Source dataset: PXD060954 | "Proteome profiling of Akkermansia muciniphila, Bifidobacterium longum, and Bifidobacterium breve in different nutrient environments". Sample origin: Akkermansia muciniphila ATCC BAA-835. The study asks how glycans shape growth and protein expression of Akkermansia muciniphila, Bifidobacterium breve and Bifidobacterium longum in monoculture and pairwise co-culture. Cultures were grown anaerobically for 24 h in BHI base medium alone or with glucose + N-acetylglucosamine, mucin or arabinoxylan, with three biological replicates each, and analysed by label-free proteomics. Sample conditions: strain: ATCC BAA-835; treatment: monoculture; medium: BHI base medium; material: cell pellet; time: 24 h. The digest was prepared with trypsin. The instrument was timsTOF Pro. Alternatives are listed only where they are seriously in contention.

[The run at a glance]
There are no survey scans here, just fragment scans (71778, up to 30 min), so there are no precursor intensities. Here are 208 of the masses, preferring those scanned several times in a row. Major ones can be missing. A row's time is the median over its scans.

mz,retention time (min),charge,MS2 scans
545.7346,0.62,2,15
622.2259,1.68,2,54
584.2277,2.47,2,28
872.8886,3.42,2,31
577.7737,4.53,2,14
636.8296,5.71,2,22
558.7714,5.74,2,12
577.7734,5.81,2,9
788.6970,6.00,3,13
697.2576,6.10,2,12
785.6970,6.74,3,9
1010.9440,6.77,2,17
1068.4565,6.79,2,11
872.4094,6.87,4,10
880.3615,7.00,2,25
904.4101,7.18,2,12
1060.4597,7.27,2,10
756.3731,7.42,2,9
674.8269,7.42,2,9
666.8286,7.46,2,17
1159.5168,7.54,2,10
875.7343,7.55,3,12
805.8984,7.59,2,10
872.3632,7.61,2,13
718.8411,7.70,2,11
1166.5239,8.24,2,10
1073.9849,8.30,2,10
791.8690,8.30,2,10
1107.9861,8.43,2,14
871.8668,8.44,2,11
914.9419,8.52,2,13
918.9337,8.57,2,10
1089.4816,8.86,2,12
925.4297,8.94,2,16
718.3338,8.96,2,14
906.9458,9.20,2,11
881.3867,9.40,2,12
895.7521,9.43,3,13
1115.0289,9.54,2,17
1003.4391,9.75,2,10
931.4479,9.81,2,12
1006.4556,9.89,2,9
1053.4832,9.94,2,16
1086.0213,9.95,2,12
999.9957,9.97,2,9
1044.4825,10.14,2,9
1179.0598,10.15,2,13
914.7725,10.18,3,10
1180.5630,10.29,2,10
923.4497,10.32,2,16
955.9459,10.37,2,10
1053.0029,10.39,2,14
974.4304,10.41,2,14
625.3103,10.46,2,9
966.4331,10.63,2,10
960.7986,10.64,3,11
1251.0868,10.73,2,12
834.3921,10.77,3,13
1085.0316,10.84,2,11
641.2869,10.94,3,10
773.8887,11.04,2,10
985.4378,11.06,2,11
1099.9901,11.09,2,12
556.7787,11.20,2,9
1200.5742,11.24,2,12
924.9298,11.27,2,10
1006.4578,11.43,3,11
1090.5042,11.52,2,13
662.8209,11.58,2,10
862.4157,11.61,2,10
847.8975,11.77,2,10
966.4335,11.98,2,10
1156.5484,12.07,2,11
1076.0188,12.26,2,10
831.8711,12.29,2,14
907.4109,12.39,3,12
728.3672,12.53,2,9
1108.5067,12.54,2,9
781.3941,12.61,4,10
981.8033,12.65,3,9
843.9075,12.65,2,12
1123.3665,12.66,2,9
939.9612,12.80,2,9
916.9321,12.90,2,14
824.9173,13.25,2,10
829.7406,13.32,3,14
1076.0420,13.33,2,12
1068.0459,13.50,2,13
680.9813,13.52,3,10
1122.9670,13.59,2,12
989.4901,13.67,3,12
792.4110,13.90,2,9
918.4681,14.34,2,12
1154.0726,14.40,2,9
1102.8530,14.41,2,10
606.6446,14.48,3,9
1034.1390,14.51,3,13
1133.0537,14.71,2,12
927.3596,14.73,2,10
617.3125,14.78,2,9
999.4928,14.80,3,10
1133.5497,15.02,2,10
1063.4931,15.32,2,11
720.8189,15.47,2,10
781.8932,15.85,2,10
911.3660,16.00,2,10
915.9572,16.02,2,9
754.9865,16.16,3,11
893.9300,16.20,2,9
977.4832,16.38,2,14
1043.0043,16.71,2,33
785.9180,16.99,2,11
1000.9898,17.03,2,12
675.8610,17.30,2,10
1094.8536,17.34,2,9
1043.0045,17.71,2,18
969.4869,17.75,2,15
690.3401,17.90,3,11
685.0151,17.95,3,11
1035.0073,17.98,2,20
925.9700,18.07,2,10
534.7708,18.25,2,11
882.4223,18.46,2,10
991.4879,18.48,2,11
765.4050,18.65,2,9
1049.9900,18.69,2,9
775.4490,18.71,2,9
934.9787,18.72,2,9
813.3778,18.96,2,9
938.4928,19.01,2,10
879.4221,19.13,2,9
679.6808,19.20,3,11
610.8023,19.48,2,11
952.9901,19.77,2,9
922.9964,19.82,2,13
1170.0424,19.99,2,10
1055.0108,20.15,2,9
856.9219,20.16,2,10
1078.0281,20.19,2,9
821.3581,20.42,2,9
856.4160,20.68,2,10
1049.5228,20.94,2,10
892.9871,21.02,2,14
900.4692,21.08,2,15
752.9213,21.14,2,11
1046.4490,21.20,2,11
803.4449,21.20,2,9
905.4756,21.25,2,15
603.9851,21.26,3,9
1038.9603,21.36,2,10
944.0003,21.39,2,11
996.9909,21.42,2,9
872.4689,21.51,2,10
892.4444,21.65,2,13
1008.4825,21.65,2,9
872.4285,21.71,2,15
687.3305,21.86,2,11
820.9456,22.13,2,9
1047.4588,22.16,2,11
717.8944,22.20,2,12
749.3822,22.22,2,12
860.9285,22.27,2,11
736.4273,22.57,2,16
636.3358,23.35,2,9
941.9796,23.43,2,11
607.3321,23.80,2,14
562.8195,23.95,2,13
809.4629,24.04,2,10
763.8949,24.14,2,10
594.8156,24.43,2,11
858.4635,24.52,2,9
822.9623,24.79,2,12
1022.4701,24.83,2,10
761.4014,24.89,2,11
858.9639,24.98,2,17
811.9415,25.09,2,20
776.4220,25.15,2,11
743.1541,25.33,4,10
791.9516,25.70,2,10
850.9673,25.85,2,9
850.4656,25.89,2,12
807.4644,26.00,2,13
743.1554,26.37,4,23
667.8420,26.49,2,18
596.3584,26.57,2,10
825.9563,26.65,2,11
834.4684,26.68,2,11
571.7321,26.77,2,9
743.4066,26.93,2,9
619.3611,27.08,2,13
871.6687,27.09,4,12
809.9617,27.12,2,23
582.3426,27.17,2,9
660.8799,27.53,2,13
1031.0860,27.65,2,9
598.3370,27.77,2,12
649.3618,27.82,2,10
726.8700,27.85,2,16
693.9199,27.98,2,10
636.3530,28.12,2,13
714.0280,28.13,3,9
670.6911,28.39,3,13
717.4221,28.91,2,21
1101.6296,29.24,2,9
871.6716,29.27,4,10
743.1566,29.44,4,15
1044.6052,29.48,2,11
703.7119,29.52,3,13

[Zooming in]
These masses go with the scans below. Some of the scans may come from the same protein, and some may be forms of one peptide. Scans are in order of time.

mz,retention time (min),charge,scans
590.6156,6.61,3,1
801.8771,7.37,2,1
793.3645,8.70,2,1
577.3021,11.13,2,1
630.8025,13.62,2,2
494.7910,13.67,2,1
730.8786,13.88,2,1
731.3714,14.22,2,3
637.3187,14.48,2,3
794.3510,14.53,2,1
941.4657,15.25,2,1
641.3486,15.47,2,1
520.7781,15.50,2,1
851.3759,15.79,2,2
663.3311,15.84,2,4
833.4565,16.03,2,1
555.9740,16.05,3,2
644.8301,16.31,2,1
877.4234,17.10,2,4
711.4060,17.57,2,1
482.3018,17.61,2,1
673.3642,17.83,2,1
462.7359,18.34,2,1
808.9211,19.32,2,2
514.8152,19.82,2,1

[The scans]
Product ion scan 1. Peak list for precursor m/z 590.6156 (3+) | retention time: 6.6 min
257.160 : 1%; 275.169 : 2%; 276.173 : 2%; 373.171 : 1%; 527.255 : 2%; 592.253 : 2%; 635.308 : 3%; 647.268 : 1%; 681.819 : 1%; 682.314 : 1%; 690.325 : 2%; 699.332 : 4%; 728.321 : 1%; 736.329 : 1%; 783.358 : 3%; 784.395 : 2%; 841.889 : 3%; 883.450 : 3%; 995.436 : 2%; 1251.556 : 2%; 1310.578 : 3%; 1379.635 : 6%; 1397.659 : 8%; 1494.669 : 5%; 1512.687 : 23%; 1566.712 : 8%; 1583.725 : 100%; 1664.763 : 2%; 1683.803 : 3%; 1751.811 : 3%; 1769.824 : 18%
Explained peaks: 275.17 is y2 +QK, 527.26 is y4 +HD, 784.40 is y6 +KE, 883.45 is y7 +V, 635.31 is y10(2+) +QEE, 1397.66 is y11 +Q, 699.33 is y11(2+), 1512.69 is y12 +D, 1583.73 is y13 +A, 841.89 is y14(2+) +V, 373.17 is b4, 257.16 is y2-H2O, 1379.64 is y11-H2O, 690.33 is y11-H2O(2+), 1494.67 is y12-H2O, 1566.71 is y13-NH3, 783.36 is y13-H2O(2+), 1664.76 is y14-H2O, 681.82 is b12-H2O(2+), 682.31 is b12-NH3(2+), 1769.82 is prec
Candidate sequences:
* SVADQQEEVKEHDQK (confident, 99%)
From: Chromosome partition protein Smc (Amuc_0706, B2UQ08)

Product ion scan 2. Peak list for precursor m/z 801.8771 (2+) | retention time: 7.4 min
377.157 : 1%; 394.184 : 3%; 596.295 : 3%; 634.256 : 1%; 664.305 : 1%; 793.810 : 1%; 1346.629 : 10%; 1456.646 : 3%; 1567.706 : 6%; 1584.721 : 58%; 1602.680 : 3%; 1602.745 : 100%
Explained peaks: 596.30 is y5, 1346.63 is y11, 394.18 is b3 +QQH, 1456.65 is b12, 377.16 is b3-NH3, 634.26 is b5-NH3, 1602.75 is prec
Candidate sequences:
* QQHQEIQDSAYQK (fairly confident, 90%)
From: Chromosome partition protein Smc (Amuc_0706, B2UQ08)

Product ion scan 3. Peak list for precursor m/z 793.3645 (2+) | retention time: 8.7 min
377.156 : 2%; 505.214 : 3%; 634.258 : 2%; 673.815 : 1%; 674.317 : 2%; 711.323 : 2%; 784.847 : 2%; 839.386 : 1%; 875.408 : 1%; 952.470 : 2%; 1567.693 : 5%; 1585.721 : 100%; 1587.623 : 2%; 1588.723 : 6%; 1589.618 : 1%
Explained peaks: 711.32 is y6, 839.39 is y7 +Q, 952.47 is y8 +I, 673.82 is y11(2+) +HQE, 377.16 is b3 +[-17.0265]-QQH, 505.21 is b4 +Q, 634.26 is b5 +E, 875.41 is b7 +IQ, 784.85 is prec-NH3(2+), 1585.72 is prec, 674.32 is y11(2+)+i
Candidate sequences:
* [-17.0265]-QQHQEIQDSAYQK (fairly confident, 90%)
From: Chromosome partition protein Smc (Amuc_0706, B2UQ08)

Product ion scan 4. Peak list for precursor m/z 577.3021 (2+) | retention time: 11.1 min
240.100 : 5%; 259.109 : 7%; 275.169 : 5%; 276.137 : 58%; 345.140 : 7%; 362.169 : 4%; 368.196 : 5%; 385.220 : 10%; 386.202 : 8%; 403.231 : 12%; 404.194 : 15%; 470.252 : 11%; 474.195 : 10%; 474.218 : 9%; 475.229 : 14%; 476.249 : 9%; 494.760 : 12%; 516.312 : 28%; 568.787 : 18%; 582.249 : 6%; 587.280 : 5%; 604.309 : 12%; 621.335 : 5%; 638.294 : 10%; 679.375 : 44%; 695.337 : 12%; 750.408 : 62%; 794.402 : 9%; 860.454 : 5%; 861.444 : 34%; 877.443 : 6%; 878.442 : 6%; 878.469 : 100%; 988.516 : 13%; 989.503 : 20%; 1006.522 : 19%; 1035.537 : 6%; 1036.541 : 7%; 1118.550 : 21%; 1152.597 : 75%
Explained peaks: 275.17 is y2 +QK, 403.23 is y3 +Q, 516.31 is y4 +L, 679.38 is y5 +Y, 750.41 is y6 +A, 878.47 is y7 +Q, 1006.52 is y8 +Q, 276.14 is b2 +FQ, 404.19 is b3 +Q, 475.23 is b4 +A, 638.29 is b5 +Y, 385.22 is y3-H2O, 386.20 is y3-NH3, 861.44 is y7-NH3, 259.11 is b2-NH3, 989.50 is b8-H2O, 568.79 is prec-NH3(2+), 476.25 is int(QAYL)
Candidate sequences:
* FQQAYLQQK (confident, 99%)
From: Chromosome partition protein Smc (Amuc_0706, B2UQ08)

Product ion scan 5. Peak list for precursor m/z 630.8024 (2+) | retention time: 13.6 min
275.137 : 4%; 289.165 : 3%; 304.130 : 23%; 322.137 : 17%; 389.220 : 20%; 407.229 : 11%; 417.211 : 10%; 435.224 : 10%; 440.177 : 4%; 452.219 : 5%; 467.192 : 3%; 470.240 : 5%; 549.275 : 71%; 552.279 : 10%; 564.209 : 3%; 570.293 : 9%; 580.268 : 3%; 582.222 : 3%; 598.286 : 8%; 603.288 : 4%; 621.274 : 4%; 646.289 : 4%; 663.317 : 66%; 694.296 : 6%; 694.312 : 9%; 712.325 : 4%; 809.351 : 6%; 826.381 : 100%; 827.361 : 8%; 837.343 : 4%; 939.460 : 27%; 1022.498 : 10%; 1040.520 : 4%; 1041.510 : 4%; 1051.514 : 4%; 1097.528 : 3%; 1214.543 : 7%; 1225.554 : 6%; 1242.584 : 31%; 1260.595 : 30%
Explained peaks: 289.17 is y2 +NR, 452.22 is y3 +Y, 549.28 is y4 +P, 663.32 is y5 +N, 826.38 is y6 +Y, 939.46 is y7 +I, 470.24 is y7(2+), 1040.52 is y8 +T, 1097.53 is y9 +G, 322.14 is b3 +YGT, 435.22 is b4 +I, 598.29 is b5 +Y, 712.33 is b6 +N, 646.29 is y5-NH3, 809.35 is y6-NH3, 1022.50 is y8-H2O, 304.13 is b3-H2O, 417.21 is b4-H2O, 580.27 is b5-H2O, 694.31 is b6-H2O, 407.23 is a4, 570.29 is a5, 1260.60 is prec
Candidate sequences:
* YGTIYNPYNR (confident, 99%)
From: Prepilin-type N-terminal cleavage/methylation domain-containing protein (Amuc_1524, B2ULF8)

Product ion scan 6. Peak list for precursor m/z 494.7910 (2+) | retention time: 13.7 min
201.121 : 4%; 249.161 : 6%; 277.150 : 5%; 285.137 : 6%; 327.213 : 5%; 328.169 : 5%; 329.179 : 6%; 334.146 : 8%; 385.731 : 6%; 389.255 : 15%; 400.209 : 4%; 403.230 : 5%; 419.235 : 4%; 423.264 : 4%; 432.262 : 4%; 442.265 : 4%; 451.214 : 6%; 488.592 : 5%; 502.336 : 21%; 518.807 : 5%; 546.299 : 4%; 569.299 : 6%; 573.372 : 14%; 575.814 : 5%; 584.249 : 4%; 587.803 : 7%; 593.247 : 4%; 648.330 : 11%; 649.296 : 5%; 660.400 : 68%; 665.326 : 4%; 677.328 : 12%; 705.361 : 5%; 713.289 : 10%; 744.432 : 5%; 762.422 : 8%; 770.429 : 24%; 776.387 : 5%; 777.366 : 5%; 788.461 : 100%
Explained peaks: 389.26 is y3 +TIR, 502.34 is y4 +L, 573.37 is y5 +A, 660.40 is y6 +S, 788.46 is y7 +Q, 201.12 is b2 +TV, 329.18 is b3 +Q, 385.73 is y7-H2O(2+)
Candidate sequences:
* TVQSALTIR (confident, 99%)
From: Prepilin-type N-terminal cleavage/methylation domain-containing protein (Amuc_1524, B2ULF8)

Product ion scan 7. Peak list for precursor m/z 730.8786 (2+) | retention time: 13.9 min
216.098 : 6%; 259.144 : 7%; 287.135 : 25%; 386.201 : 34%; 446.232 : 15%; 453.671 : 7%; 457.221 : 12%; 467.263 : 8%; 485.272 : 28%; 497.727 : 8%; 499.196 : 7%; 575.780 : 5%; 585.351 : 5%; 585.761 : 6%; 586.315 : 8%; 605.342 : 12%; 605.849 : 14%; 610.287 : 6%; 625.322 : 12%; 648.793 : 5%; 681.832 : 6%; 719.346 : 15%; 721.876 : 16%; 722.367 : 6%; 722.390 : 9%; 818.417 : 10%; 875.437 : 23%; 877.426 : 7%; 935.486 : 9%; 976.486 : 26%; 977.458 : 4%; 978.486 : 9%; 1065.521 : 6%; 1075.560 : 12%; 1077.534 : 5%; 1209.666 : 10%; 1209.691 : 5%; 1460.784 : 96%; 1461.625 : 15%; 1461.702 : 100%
Explained peaks: 446.23 is y4, 719.35 is y6 +C[+57.0215]L, 818.42 is y7 +V, 875.44 is y8 +G, 976.49 is y9 +T, 1075.56 is y10 +V, 216.10 is b2 +NT, 287.14 is b3 +A, 386.20 is b4 +V, 485.27 is b5 +V, 586.32 is b6 +T, 467.26 is b5-H2O, 625.32 is b7-H2O, 259.14 is a3, 721.88 is prec-H2O(2+), 722.37 is prec-NH3(2+)
Candidate sequences:
* NTAVVTGVC[+57.0215]LANNK (confident, 99%)
From: Prepilin-type N-terminal cleavage/methylation domain-containing protein (Amuc_1524, B2ULF8)

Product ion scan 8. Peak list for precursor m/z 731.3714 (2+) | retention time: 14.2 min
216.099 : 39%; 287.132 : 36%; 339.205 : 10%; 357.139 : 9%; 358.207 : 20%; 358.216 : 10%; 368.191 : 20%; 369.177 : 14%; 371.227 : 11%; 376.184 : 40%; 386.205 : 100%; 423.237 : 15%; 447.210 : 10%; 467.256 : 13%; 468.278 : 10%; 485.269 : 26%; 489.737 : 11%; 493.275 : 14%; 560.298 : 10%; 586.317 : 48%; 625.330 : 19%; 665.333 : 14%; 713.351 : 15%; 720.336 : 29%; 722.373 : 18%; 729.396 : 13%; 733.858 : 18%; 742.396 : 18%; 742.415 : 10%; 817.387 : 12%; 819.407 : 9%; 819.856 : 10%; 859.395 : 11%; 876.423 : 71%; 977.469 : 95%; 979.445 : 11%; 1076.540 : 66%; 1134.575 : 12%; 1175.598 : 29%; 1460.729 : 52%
Relative to scan 7, the neutral mass is about 0.99 Da heavier. Shared peaks include that scan's b2, b3, b4, b5 and b6. Moved by the same mass: that scan's y6 to 720.34, y7 to 819.41, y8 to 876.42, y9 to 977.47, y10 to 1076.54.
Explained peaks: 376.18 is y3 +NN[+0.9840]K, 560.30 is y5 +LA, 720.34 is y6 +C[+57.0215], 819.41 is y7 +V, 876.42 is y8 +G, 977.47 is y9 +T, 1076.54 is y10 +V, 1175.60 is y11 +V, 216.10 is b2 +NT, 287.13 is b3 +A, 386.21 is b4 +V, 485.27 is b5 +V, 586.32 is b6 +T, 742.42 is b8 +GV, 859.40 is y8-NH3, 665.33 is y13-H2O(2+), 368.19 is b4-H2O, 369.18 is b4-NH3, 467.26 is b5-H2O, 625.33 is b7-H2O, 358.21 is a4, 722.37 is prec-H2O(2+), 371.23 is int(TAVV)
Candidate sequences:
* NTAVVTGVC[+57.0215]LANN[+0.9840]K (tentative, 60%)
* NTAVVTGVC[+57.0215]LAN[+0.9840]NK (tentative, 40%)
From: Prepilin-type N-terminal cleavage/methylation domain-containing protein (Amuc_1524, B2ULF8)

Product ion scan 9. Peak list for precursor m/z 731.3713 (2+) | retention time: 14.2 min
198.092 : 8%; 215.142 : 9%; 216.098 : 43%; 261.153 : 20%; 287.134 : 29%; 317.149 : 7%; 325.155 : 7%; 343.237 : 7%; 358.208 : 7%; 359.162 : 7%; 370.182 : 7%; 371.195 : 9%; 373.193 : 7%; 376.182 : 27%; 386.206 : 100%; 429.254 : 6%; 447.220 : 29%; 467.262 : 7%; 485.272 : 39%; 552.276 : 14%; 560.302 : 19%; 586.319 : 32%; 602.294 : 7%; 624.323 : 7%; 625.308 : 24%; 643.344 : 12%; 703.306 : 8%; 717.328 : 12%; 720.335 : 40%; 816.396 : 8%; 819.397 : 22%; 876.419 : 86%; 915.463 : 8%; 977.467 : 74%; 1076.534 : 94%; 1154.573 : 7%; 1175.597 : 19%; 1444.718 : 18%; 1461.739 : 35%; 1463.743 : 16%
Relative to scan 7, the neutral mass is about 0.99 Da heavier. Shared peaks include that scan's b2, b3, b4, b5 and b6. Shifted by that mass: that scan's y4 to 447.22, y6 to 720.34, y7 to 819.40, y8 to 876.42, y9 to 977.47.
Explained peaks: 261.15 is y2 +NK, 376.18 is y3 +N[+0.9840], 447.22 is y4 +A, 560.30 is y5 +L, 720.34 is y6 +C[+57.0215], 819.40 is y7 +V, 876.42 is y8 +G, 977.47 is y9 +T, 1076.53 is y10 +V, 1175.60 is y11 +V, 216.10 is b2 +NT, 287.13 is b3 +A, 386.21 is b4 +V, 485.27 is b5 +V, 586.32 is b6 +T, 643.34 is b7 +G, 359.16 is y3-NH3, 703.31 is y6-NH3, 467.26 is b5-H2O, 358.21 is a4, 1461.74 is prec, 373.19 is int(VC[+57.0215]L)
Candidate sequences:
* NTAVVTGVC[+57.0215]LAN[+0.9840]NK (fairly confident, 85%)
* NTAVVTGVC[+57.0215]LANN[+0.9840]K (doubtful, 15%)
From: Prepilin-type N-terminal cleavage/methylation domain-containing protein (Amuc_1524, B2ULF8)

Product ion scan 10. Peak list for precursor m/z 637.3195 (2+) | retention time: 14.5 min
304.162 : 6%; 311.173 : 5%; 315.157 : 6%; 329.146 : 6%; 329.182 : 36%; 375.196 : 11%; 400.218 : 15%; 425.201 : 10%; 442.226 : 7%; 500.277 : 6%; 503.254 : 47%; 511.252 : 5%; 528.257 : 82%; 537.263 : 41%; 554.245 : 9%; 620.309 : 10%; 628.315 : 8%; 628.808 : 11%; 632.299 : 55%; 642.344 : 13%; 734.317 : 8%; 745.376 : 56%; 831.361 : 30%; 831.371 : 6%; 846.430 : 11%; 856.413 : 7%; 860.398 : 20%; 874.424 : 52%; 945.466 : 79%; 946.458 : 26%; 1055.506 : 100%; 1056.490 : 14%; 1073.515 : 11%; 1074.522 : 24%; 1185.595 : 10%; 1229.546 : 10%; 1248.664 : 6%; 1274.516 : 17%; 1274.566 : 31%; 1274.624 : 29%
Explained peaks: 304.16 is y2 +ER, 375.20 is y3 +A, 503.25 is y4 +Q, 632.30 is y5 +E, 745.38 is y6 +L, 874.42 is y7 +E, 945.47 is y8 +A, 1073.52 is y9 +Q, 537.26 is y9(2+), 329.18 is b3 +SIQ, 400.22 is b4 +A, 642.34 is b6 +EL, 856.41 is y7-H2O, 1055.51 is y9-H2O, 1056.49 is y9-NH3, 528.26 is y9-H2O(2+), 311.17 is b3-H2O, 511.25 is b5-H2O, 628.32 is prec-H2O(2+), 628.81 is prec-NH3(2+), 329.15 is int(QAE), 442.23 is int(IQAE)
Candidate sequences:
* SIQAELEQAER (confident, 99%)
From: Chromosome partition protein Smc (Amuc_0706, B2UQ08)

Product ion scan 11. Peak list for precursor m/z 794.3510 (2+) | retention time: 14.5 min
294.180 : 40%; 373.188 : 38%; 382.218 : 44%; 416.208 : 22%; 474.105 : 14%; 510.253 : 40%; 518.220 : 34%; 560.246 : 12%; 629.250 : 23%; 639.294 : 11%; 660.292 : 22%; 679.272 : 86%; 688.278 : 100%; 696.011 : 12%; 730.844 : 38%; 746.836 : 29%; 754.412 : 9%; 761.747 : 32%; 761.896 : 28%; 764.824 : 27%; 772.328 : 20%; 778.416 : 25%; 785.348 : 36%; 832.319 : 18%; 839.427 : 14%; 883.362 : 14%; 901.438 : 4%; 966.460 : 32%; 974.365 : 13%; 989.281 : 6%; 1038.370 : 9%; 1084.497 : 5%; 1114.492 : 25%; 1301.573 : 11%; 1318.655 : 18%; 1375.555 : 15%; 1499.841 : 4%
Explained peaks: 510.25 is y4, 639.29 is y5 +E, 839.43 is y7 +TV, 1114.49 is y9 +C[+57.0215]D, 1375.56 is y11 +C[+57.0215]T, 688.28 is y11(2+), 373.19 is b3 +LVC[+57.0215], 679.27 is y11-H2O(2+), 832.32 is b7-H2O, 785.35 is prec-H2O(2+)
Candidate sequences:
* LVC[+57.0215]TC[+57.0215]DTVEEFSK (confident, 99%)
From: Glycine dehydrogenase (decarboxylating) (gcvP, B2UNH4)

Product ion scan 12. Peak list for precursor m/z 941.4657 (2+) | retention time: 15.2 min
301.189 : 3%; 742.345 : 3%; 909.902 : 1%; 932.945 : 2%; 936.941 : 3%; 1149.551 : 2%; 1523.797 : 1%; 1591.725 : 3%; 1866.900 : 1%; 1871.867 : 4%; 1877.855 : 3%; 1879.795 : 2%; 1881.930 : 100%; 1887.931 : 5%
Explained peaks: 301.19 is y3 +PGK, 932.95 is prec-NH3(2+), 1881.93 is prec
Candidate sequences:
* KDGTPQPWLEDGGSIPGK (tentative, 60%)
From: Prepilin-type N-terminal cleavage/methylation domain-containing protein (Amuc_1524, B2ULF8), if the peptide is right

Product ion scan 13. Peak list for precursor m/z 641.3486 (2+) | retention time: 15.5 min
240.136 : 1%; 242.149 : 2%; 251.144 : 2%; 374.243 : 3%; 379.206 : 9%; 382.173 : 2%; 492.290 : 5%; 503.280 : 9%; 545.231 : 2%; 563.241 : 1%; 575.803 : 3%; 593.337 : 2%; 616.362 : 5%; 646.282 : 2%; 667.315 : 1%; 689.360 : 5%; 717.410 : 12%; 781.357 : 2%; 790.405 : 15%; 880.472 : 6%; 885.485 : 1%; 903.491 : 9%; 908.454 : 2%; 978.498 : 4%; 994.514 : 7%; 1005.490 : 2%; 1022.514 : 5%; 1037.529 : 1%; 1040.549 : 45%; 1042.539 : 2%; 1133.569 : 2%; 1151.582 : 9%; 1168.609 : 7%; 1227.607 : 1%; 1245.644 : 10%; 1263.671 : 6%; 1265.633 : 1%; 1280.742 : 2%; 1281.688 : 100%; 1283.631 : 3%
Explained peaks: 374.24 is y3 +NLK, 503.28 is y4 +E, 689.36 is y5 +W, 790.41 is y6 +T, 903.49 is y7 +L, 1040.55 is y8 +H, 1168.61 is y9 +Q, 242.15 is b2 +LQ, 379.21 is b3 +H, 492.29 is b4 +L, 593.34 is b5 +T, 908.45 is b7 +WE, 885.49 is y7-H2O, 1151.58 is y9-NH3, 575.80 is y9-H2O(2+), 1281.69 is prec
Candidate sequences:
* LQHLTWENLK (confident, 99%)
From: Prepilin-type N-terminal cleavage/methylation domain-containing protein (Amuc_1524, B2ULF8)
Probably co-isolated: EGVNYTINLEK, charge 2, m/z 640.33; its peaks: 563.24 is b5, 616.36 is y5, 717.41 is y6, 880.47 is y7, 994.51 is y8

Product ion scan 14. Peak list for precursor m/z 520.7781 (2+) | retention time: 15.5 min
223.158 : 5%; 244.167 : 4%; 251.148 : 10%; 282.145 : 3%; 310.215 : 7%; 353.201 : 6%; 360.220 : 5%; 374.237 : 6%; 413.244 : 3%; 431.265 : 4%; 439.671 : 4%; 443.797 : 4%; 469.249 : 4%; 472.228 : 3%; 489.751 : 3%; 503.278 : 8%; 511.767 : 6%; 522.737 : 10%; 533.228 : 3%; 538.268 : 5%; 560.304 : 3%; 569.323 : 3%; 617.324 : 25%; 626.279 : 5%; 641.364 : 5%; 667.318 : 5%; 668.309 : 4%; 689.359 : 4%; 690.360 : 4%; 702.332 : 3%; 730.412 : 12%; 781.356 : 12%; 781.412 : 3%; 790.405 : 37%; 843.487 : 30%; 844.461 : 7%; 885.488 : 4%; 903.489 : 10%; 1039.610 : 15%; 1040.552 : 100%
Compared with scan 13, the neutral mass is about 241.14 Da lighter. Shared peaks include that scan's y3, y4, y5, y6 and y7. Moved by the same mass: that scan's b4 to 251.15 (b2 here), b7 to 667.32 (b5 here).
Explained peaks: 374.24 is y3 +NLK, 503.28 is y4 +E, 689.36 is y5 +W, 790.41 is y6 +T, 903.49 is y7 +L, 251.15 is b2 +HL, 538.27 is b4 +TW, 667.32 is b5 +E, 781.36 is b6 +N, 885.49 is y7-H2O, 223.16 is a2, 511.77 is prec-H2O(2+), 1040.55 is prec
Candidate sequences:
* HLTWENLK (confident, 99%)
From: Prepilin-type N-terminal cleavage/methylation domain-containing protein (Amuc_1524, B2ULF8)

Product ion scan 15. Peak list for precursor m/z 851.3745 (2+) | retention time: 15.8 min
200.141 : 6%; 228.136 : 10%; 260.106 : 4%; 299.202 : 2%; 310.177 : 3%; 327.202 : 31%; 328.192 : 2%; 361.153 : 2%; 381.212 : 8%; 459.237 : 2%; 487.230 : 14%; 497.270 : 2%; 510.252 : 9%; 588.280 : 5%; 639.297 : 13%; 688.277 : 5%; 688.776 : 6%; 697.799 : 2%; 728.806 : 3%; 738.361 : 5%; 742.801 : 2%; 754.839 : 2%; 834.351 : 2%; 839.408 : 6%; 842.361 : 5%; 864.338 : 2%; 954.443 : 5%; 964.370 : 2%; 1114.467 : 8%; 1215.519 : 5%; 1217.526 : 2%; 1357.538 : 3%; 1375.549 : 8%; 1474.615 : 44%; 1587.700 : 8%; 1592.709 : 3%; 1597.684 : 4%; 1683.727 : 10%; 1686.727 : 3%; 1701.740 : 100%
Against scan 11, this peptide measures about 114.05 Da heavier. Recurring here: that scan's y4, y5, y7, y9, y11 and y11(2+). Shifted by that mass: that scan's b3 to 487.23 (b4 here).
Explained peaks: 381.21 is y3 +FSK, 510.25 is y4 +E, 639.30 is y5 +E, 738.36 is y6 +V, 839.41 is y7 +T, 954.44 is y8 +D, 1114.47 is y9 +C[+57.0215], 1215.52 is y10 +T, 1375.55 is y11 +C[+57.0215], 688.28 is y11(2+), 1474.62 is y12 +V, 1587.70 is y13 +L, 228.14 is b2 +NL, 327.20 is b3 +V, 487.23 is b4 +C[+57.0215], 588.28 is b5 +T, 1357.54 is y11-H2O, 728.81 is y12-H2O(2+), 310.18 is b3-NH3, 200.14 is a2, 299.20 is a3, 459.24 is a4, 842.36 is prec-H2O(2+), 1701.74 is prec, 260.11 is int(VC[+57.0215]), 361.15 is int(VC[+57.0215]T), 688.78 is y11(2+)+i
Candidate sequences:
* NLVC[+57.0215]TC[+57.0215]DTVEEFSK (confident, 99%)
From: Glycine dehydrogenase (decarboxylating) (gcvP, B2UNH4)

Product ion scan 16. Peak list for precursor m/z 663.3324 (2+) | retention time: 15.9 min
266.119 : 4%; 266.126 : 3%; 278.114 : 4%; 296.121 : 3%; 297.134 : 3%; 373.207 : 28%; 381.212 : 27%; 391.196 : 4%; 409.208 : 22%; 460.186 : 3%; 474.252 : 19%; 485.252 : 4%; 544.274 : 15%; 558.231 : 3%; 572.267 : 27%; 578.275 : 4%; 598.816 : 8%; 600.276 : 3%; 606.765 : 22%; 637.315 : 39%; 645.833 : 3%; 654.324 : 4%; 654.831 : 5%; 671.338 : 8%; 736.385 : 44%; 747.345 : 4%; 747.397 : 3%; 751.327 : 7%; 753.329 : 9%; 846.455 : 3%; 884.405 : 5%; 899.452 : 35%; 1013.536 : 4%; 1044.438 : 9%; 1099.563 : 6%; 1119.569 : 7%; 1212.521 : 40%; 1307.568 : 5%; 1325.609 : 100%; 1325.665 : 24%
Explained peaks: 373.21 is y3 +PEK, 474.25 is y4 +T, 637.32 is y5 +Y, 736.39 is y6 +V, 899.45 is y7 +Y, 1099.56 is y9 +SL, 598.82 is y10(2+) +P, 296.12 is b3-H2O, 409.21 is b4-H2O, 572.27 is b5-H2O, 671.34 is b6-H2O, 654.32 is prec-H2O(2+), 1325.67 is prec, 654.83 is prec-H2O(2+)+i
Candidate sequences:
* EPSLYVYTPEK (confident, 99%)
From: Prepilin-type N-terminal cleavage/methylation domain-containing protein (Amuc_1524, B2ULF8)

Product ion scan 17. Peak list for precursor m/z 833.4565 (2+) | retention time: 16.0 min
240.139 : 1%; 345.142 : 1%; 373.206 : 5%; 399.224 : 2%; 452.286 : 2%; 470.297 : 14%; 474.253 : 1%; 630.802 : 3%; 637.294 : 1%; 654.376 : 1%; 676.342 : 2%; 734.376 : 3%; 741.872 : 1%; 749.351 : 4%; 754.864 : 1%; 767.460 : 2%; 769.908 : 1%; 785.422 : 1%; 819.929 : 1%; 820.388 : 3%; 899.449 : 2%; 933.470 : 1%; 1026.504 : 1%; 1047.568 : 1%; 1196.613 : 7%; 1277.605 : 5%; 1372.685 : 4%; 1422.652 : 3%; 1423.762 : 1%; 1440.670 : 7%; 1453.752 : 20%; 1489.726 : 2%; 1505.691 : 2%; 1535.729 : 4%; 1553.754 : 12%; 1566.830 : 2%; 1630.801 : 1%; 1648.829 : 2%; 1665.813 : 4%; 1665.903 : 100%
Relative to scan 16, this peptide measures about 340.25 Da heavier. Shared peaks include scan 16's y3, y4 and y7.
Explained peaks: 373.21 is y3 +PEK, 474.25 is y4 +T, 899.45 is y7 +YVY, 1196.61 is y10 +PSL, 1453.75 is y12 +KE, 1566.83 is y13 +I, 470.30 is b4, 654.38 is b6 +PS, 767.46 is b7 +L, 452.29 is b4-H2O, 1665.90 is prec
Candidate sequences:
* VIKEPSLYVYTPEK (confident, 99%)
From: Prepilin-type N-terminal cleavage/methylation domain-containing protein (Amuc_1524, B2ULF8)

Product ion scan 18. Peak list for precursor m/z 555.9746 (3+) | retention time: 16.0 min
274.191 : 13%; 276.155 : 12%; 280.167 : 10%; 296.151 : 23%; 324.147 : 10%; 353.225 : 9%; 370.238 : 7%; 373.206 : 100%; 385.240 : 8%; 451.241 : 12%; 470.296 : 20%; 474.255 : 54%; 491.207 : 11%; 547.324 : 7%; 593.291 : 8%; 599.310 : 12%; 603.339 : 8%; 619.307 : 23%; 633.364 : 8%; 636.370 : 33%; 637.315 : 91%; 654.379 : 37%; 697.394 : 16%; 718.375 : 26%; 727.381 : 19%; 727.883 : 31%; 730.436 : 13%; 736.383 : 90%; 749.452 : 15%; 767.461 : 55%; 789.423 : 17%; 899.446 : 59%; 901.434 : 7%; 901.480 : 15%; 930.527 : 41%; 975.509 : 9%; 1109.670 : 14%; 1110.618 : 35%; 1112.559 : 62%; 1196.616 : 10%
Same neutral mass as scan 17, in a different charge state and at about the same time. Shared peaks include scan 17's b4, b6, b7, y3, y4, y7 and y10.
Explained peaks: 276.16 is y2 +EK, 373.21 is y3 +P, 474.26 is y4 +T, 637.32 is y5 +Y, 736.38 is y6 +V, 899.45 is y7 +Y, 1196.62 is y10 +PSL, 727.38 is y12(2+) +KE, 470.30 is b4, 654.38 is b6 +PS, 767.46 is b7 +L, 930.53 is b8 +Y, 619.31 is y5-H2O, 718.38 is y6-H2O, 636.37 is b6-H2O, 749.45 is b7-H2O, 727.88 is y12(2+)+i
Candidate sequences:
* VIKEPSLYVYTPEK (confident, 99%)
From: Prepilin-type N-terminal cleavage/methylation domain-containing protein (Amuc_1524, B2ULF8)

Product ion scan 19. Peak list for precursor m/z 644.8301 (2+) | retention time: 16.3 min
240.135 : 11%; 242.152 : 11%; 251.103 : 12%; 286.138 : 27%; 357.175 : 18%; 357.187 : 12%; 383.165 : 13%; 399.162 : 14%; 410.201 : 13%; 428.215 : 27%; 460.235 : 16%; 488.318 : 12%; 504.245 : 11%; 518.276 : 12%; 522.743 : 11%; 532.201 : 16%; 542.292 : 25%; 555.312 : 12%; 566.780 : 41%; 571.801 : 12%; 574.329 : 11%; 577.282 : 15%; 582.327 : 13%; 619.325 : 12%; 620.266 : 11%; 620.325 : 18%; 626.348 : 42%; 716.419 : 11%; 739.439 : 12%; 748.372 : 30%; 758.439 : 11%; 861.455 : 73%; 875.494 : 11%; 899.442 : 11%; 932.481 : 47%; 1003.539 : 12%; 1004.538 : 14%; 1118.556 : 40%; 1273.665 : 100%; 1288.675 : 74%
Explained peaks: 518.28 is y4, 619.33 is y5 +T, 748.37 is y6 +E, 861.46 is y7 +L, 932.48 is y8 +A, 1003.54 is y9 +A, 1118.56 is y10 +D, 286.14 is b3 +AVD, 357.18 is b4 +A, 428.22 is b5 +A, 410.20 is b5-H2O, 1004.54 is y9+i
Candidate sequences:
* AVDAALETLEEK (fairly confident, 90%)
From: Chromosome partition protein Smc (Amuc_0706, B2UQ08)

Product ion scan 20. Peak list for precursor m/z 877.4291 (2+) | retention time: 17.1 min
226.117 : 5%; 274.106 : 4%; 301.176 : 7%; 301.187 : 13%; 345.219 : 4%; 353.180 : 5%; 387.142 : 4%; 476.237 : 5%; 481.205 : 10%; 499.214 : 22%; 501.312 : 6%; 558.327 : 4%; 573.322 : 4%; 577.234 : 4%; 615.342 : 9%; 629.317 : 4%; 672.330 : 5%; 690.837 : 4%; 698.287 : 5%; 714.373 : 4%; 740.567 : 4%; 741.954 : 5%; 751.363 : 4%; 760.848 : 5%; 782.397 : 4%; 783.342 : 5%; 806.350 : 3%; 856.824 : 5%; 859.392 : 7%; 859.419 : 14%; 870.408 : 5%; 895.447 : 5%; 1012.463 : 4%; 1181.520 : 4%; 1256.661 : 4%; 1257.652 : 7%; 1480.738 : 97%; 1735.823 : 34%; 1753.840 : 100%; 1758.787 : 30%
Explained peaks: 301.19 is y3 +PGK, 501.31 is y5 +SI, 558.33 is y6 +G, 615.34 is y7 +G, 859.42 is y9 +ED, 1480.74 is y14, 274.11 is b3 +DGT, 499.21 is b5 +PQ, 895.45 is b8 +PWL, 782.40 is y15-H2O(2+), 481.21 is b5-H2O, 1753.84 is prec
Candidate sequences:
* DGTPQPWLEDGGSIPGK (fairly confident, 90%)
From: Prepilin-type N-terminal cleavage/methylation domain-containing protein (Amuc_1524, B2ULF8)

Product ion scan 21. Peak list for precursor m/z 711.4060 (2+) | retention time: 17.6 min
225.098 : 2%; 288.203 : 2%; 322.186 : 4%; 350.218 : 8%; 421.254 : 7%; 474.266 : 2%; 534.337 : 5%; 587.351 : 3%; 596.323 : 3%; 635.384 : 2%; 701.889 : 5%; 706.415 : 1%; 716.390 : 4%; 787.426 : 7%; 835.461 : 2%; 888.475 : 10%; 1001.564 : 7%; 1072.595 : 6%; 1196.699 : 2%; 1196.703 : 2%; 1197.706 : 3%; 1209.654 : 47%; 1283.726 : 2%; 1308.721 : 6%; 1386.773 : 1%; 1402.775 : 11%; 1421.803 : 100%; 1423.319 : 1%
Explained peaks: 288.20 is y2 +LR, 474.27 is y4 +GE, 587.35 is y5 +L, 716.39 is y6 +E, 787.43 is y7 +A, 888.48 is y8 +T, 1001.56 is y9 +L, 1072.60 is y10 +A, 1209.65 is y11 +H, 1308.72 is y12 +V, 350.22 is b3 +IVH, 421.25 is b4 +A, 534.34 is b5 +L, 635.38 is b6 +T, 706.42 is b7 +A, 835.46 is b8 +E, 596.32 is y11-H2O(2+), 1421.80 is prec, 322.19 is int(HAL)
Candidate sequences:
* IVHALTAELGELR (confident, 99%)
From: Prepilin-type N-terminal cleavage/methylation domain-containing protein (Amuc_1524, B2ULF8)

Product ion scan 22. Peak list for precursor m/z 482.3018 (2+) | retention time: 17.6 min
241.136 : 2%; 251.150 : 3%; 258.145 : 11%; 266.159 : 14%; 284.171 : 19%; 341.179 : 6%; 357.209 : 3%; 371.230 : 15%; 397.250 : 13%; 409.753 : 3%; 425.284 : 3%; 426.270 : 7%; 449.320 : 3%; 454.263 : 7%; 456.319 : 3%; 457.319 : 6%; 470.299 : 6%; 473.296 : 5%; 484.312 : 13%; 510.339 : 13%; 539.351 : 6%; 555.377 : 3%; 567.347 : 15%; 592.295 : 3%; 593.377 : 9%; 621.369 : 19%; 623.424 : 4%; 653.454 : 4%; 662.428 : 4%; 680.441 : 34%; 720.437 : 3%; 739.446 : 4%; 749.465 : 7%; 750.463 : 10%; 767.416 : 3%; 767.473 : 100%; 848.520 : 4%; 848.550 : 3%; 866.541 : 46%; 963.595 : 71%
Explained peaks: 284.17 is y2 +HK, 397.25 is y3 +I, 510.34 is y4 +L, 623.42 is y5 +L, 767.47 is y7 +SG, 866.54 is y8 +V, 341.18 is b4, 454.26 is b5 +L, 567.35 is b6 +L, 266.16 is y2-H2O, 749.47 is y7-H2O, 848.52 is y8-H2O, 662.43 is b7-H2O, 426.27 is a5, 539.35 is a6, 473.30 is prec-H2O(2+), 963.60 is prec, 251.15 is int(IH), 258.15 is int(SGL), 357.21 is int(VSGL)
Candidate sequences:
* PVSGLLIHK (confident, 99%)
From: Glycine dehydrogenase (decarboxylating) (gcvP, B2UNH4)

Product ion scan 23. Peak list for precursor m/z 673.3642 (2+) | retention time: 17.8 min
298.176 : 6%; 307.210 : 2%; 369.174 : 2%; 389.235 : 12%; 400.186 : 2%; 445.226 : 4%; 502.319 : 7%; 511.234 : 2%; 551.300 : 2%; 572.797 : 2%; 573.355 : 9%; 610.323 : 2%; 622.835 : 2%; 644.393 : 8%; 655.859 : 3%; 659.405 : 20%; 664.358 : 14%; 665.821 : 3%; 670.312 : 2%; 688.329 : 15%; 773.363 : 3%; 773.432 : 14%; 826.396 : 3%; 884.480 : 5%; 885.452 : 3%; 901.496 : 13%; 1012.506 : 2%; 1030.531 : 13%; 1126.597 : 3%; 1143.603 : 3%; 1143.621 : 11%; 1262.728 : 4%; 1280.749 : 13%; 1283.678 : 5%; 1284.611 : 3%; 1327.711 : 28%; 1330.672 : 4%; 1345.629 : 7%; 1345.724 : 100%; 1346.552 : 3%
Explained peaks: 389.24 is y3 +LEK, 502.32 is y4 +I, 573.36 is y5 +A, 644.39 is y6 +A, 773.43 is y7 +E, 901.50 is y8 +Q, 1030.53 is y9 +E, 1143.62 is y10 +L, 622.84 is y11(2+) +T, 445.23 is b4, 773.36 is b7 +QEA, 1126.60 is y10-NH3, 298.18 is b3-H2O, 826.40 is b8-H2O, 664.36 is prec-H2O(2+)
Candidate sequences:
* TTLEQEAAILEK (confident, 99%)
From: Chromosome partition protein Smc (Amuc_0706, B2UQ08)

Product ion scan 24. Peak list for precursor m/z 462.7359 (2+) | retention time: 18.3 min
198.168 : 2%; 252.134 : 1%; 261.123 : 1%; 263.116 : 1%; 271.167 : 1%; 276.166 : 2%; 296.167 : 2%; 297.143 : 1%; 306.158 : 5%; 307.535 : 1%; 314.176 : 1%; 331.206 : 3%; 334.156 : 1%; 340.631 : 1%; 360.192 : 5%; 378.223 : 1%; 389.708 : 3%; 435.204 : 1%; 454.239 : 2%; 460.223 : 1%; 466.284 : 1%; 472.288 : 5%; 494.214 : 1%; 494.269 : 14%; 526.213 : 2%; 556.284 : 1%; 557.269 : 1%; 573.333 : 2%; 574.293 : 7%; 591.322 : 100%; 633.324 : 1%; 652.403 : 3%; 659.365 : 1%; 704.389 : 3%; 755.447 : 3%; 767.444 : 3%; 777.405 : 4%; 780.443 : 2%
Explained peaks: 331.21 is y3 +VGR, 494.27 is y4 +Y, 591.32 is y5 +P, 296.17 is y5(2+), 777.41 is y6 +W, 334.16 is b2 +FW, 574.29 is y5-NH3, 306.16 is a2, 261.12 is int(PY), 360.19 is int(PYV)
Candidate sequences:
* FWPYVGR (fairly confident, 90%)
From: Glycine dehydrogenase (decarboxylating) (gcvP, B2UNH4)

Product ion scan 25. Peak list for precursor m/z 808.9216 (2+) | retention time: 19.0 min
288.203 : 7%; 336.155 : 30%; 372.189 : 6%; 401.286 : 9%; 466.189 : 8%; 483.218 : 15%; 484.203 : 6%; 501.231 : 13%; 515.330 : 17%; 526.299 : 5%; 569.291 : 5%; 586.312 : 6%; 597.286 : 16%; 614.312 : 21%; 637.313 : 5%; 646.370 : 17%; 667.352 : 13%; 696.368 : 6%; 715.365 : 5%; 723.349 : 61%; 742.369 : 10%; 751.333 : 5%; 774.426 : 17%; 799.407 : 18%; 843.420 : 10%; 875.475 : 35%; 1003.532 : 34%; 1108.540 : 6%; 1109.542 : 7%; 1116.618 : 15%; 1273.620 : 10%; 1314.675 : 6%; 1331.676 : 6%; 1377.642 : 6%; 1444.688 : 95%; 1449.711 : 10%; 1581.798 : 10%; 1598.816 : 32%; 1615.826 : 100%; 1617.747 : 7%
Explained peaks: 288.20 is y2 +IR, 401.29 is y3 +L, 515.33 is y4 +N, 646.37 is y5 +M, 774.43 is y6 +Q, 875.48 is y7 +T, 1003.53 is y8 +Q, 1116.62 is y9 +L, 372.19 is b4, 501.23 is b5 +E, 614.31 is b6 +L, 742.37 is b7 +Q, 843.42 is b8 +T, 1314.68 is y11-H2O, 483.22 is b5-H2O, 484.20 is b5-NH3, 597.29 is b6-NH3
Candidate sequences:
* GNISELQTQMNLIR (confident, 99%)
From: Chromosome partition protein Smc (Amuc_0706, B2UQ08)

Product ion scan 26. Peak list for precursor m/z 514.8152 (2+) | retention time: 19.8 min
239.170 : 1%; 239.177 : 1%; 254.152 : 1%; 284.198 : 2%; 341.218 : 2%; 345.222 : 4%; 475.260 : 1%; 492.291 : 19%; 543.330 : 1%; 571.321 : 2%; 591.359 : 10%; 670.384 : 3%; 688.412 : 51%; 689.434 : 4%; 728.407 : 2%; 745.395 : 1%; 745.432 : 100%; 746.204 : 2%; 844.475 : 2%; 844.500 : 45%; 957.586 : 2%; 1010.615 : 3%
Explained peaks: 345.22 is y3 +AVR, 492.29 is y4 +F, 591.36 is y5 +V, 688.41 is y6 +P, 745.43 is y7 +G, 844.50 is y8 +V, 957.59 is y9 +L, 284.20 is b3 +ALV, 341.22 is b4 +G, 475.26 is y4-NH3, 728.41 is y7-NH3
Candidate sequences:
* ALVGPVFAVR (confident, 99%)
From: Prepilin-type N-terminal cleavage/methylation domain-containing protein (Amuc_1524, B2ULF8)

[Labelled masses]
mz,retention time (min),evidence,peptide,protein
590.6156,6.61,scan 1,SVADQQEEVKEHDQK,Chromosome partition protein Smc (B2UQ08)
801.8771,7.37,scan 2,QQHQEIQDSAYQK,Chromosome partition protein Smc (B2UQ08)
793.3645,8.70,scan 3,[-17.0265]-QQHQEIQDSAYQK,Chromosome partition protein Smc (B2UQ08)
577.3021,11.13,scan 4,FQQAYLQQK,Chromosome partition protein Smc (B2UQ08)
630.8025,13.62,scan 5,YGTIYNPYNR,Prepilin-type N-terminal cleavage/methylation domain-containing protein (B2ULF8)
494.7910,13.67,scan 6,TVQSALTIR,Prepilin-type N-terminal cleavage/methylation domain-containing protein (B2ULF8)
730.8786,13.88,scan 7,NTAVVTGVC[+57.0215]LANNK,Prepilin-type N-terminal cleavage/methylation domain-containing protein (B2ULF8)
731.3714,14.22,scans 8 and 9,NTAVVTGVC[+57.0215]LAN[+0.9840]NK (site uncertain),Prepilin-type N-terminal cleavage/methylation domain-containing protein (B2ULF8)
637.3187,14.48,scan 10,SIQAELEQAER,Chromosome partition protein Smc (B2UQ08)
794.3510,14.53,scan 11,LVC[+57.0215]TC[+57.0215]DTVEEFSK,gcvP
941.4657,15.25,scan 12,KDGTPQPWLEDGGSIPGK (uncertain),"Prepilin-type N-terminal cleavage/methylation domain-containing protein (B2ULF8), if the peptide is right"
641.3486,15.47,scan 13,LQHLTWENLK,Prepilin-type N-terminal cleavage/methylation domain-containing protein (B2ULF8)
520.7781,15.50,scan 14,HLTWENLK,Prepilin-type N-terminal cleavage/methylation domain-containing protein (B2ULF8)
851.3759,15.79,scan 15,NLVC[+57.0215]TC[+57.0215]DTVEEFSK,gcvP
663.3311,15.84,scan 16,EPSLYVYTPEK,Prepilin-type N-terminal cleavage/methylation domain-containing protein (B2ULF8)
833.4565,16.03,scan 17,VIKEPSLYVYTPEK,Prepilin-type N-terminal cleavage/methylation domain-containing protein (B2ULF8)
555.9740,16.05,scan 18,VIKEPSLYVYTPEK,Prepilin-type N-terminal cleavage/methylation domain-containing protein (B2ULF8)
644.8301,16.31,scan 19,AVDAALETLEEK,Chromosome partition protein Smc (B2UQ08)
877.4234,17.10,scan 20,DGTPQPWLEDGGSIPGK,Prepilin-type N-terminal cleavage/methylation domain-containing protein (B2ULF8)
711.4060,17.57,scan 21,IVHALTAELGELR,Prepilin-type N-terminal cleavage/methylation domain-containing protein (B2ULF8)
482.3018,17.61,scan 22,PVSGLLIHK,gcvP
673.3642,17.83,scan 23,TTLEQEAAILEK,Chromosome partition protein Smc (B2UQ08)
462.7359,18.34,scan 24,FWPYVGR,gcvP
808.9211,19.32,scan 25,GNISELQTQMNLIR,Chromosome partition protein Smc (B2UQ08)
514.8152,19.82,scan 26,ALVGPVFAVR,Prepilin-type N-terminal cleavage/methylation domain-containing protein (B2ULF8)

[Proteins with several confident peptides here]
- Scans 1, 2, 3, 4, 10, 19, 23 and 25: 7 peptides of Chromosome partition protein Smc (Amuc_0706, B2UQ08). These scans cover residues 36-47, 73-81, 83-110, 152-162, 185-198 and 210-221 of its 349 residues.
- Scans 5, 6, 7, 8, 9, 13, 14, 16, 17, 18, 20, 21 and 26: 10 peptides of Prepilin-type N-terminal cleavage/methylation domain-containing protein (Amuc_1524, B2ULF8). These scans cover residues 43-51, 56-68, 122-152, 160-169, 191-200, 203-216 and 245-254 of its 266 residues. Scan 12 may belong here too.
- Scans 11, 15, 22 and 24: 4 peptides of Glycine dehydrogenase (decarboxylating) (gcvP, B2UNH4). These scans cover residues 907-922 and 931-944 of its 948 residues.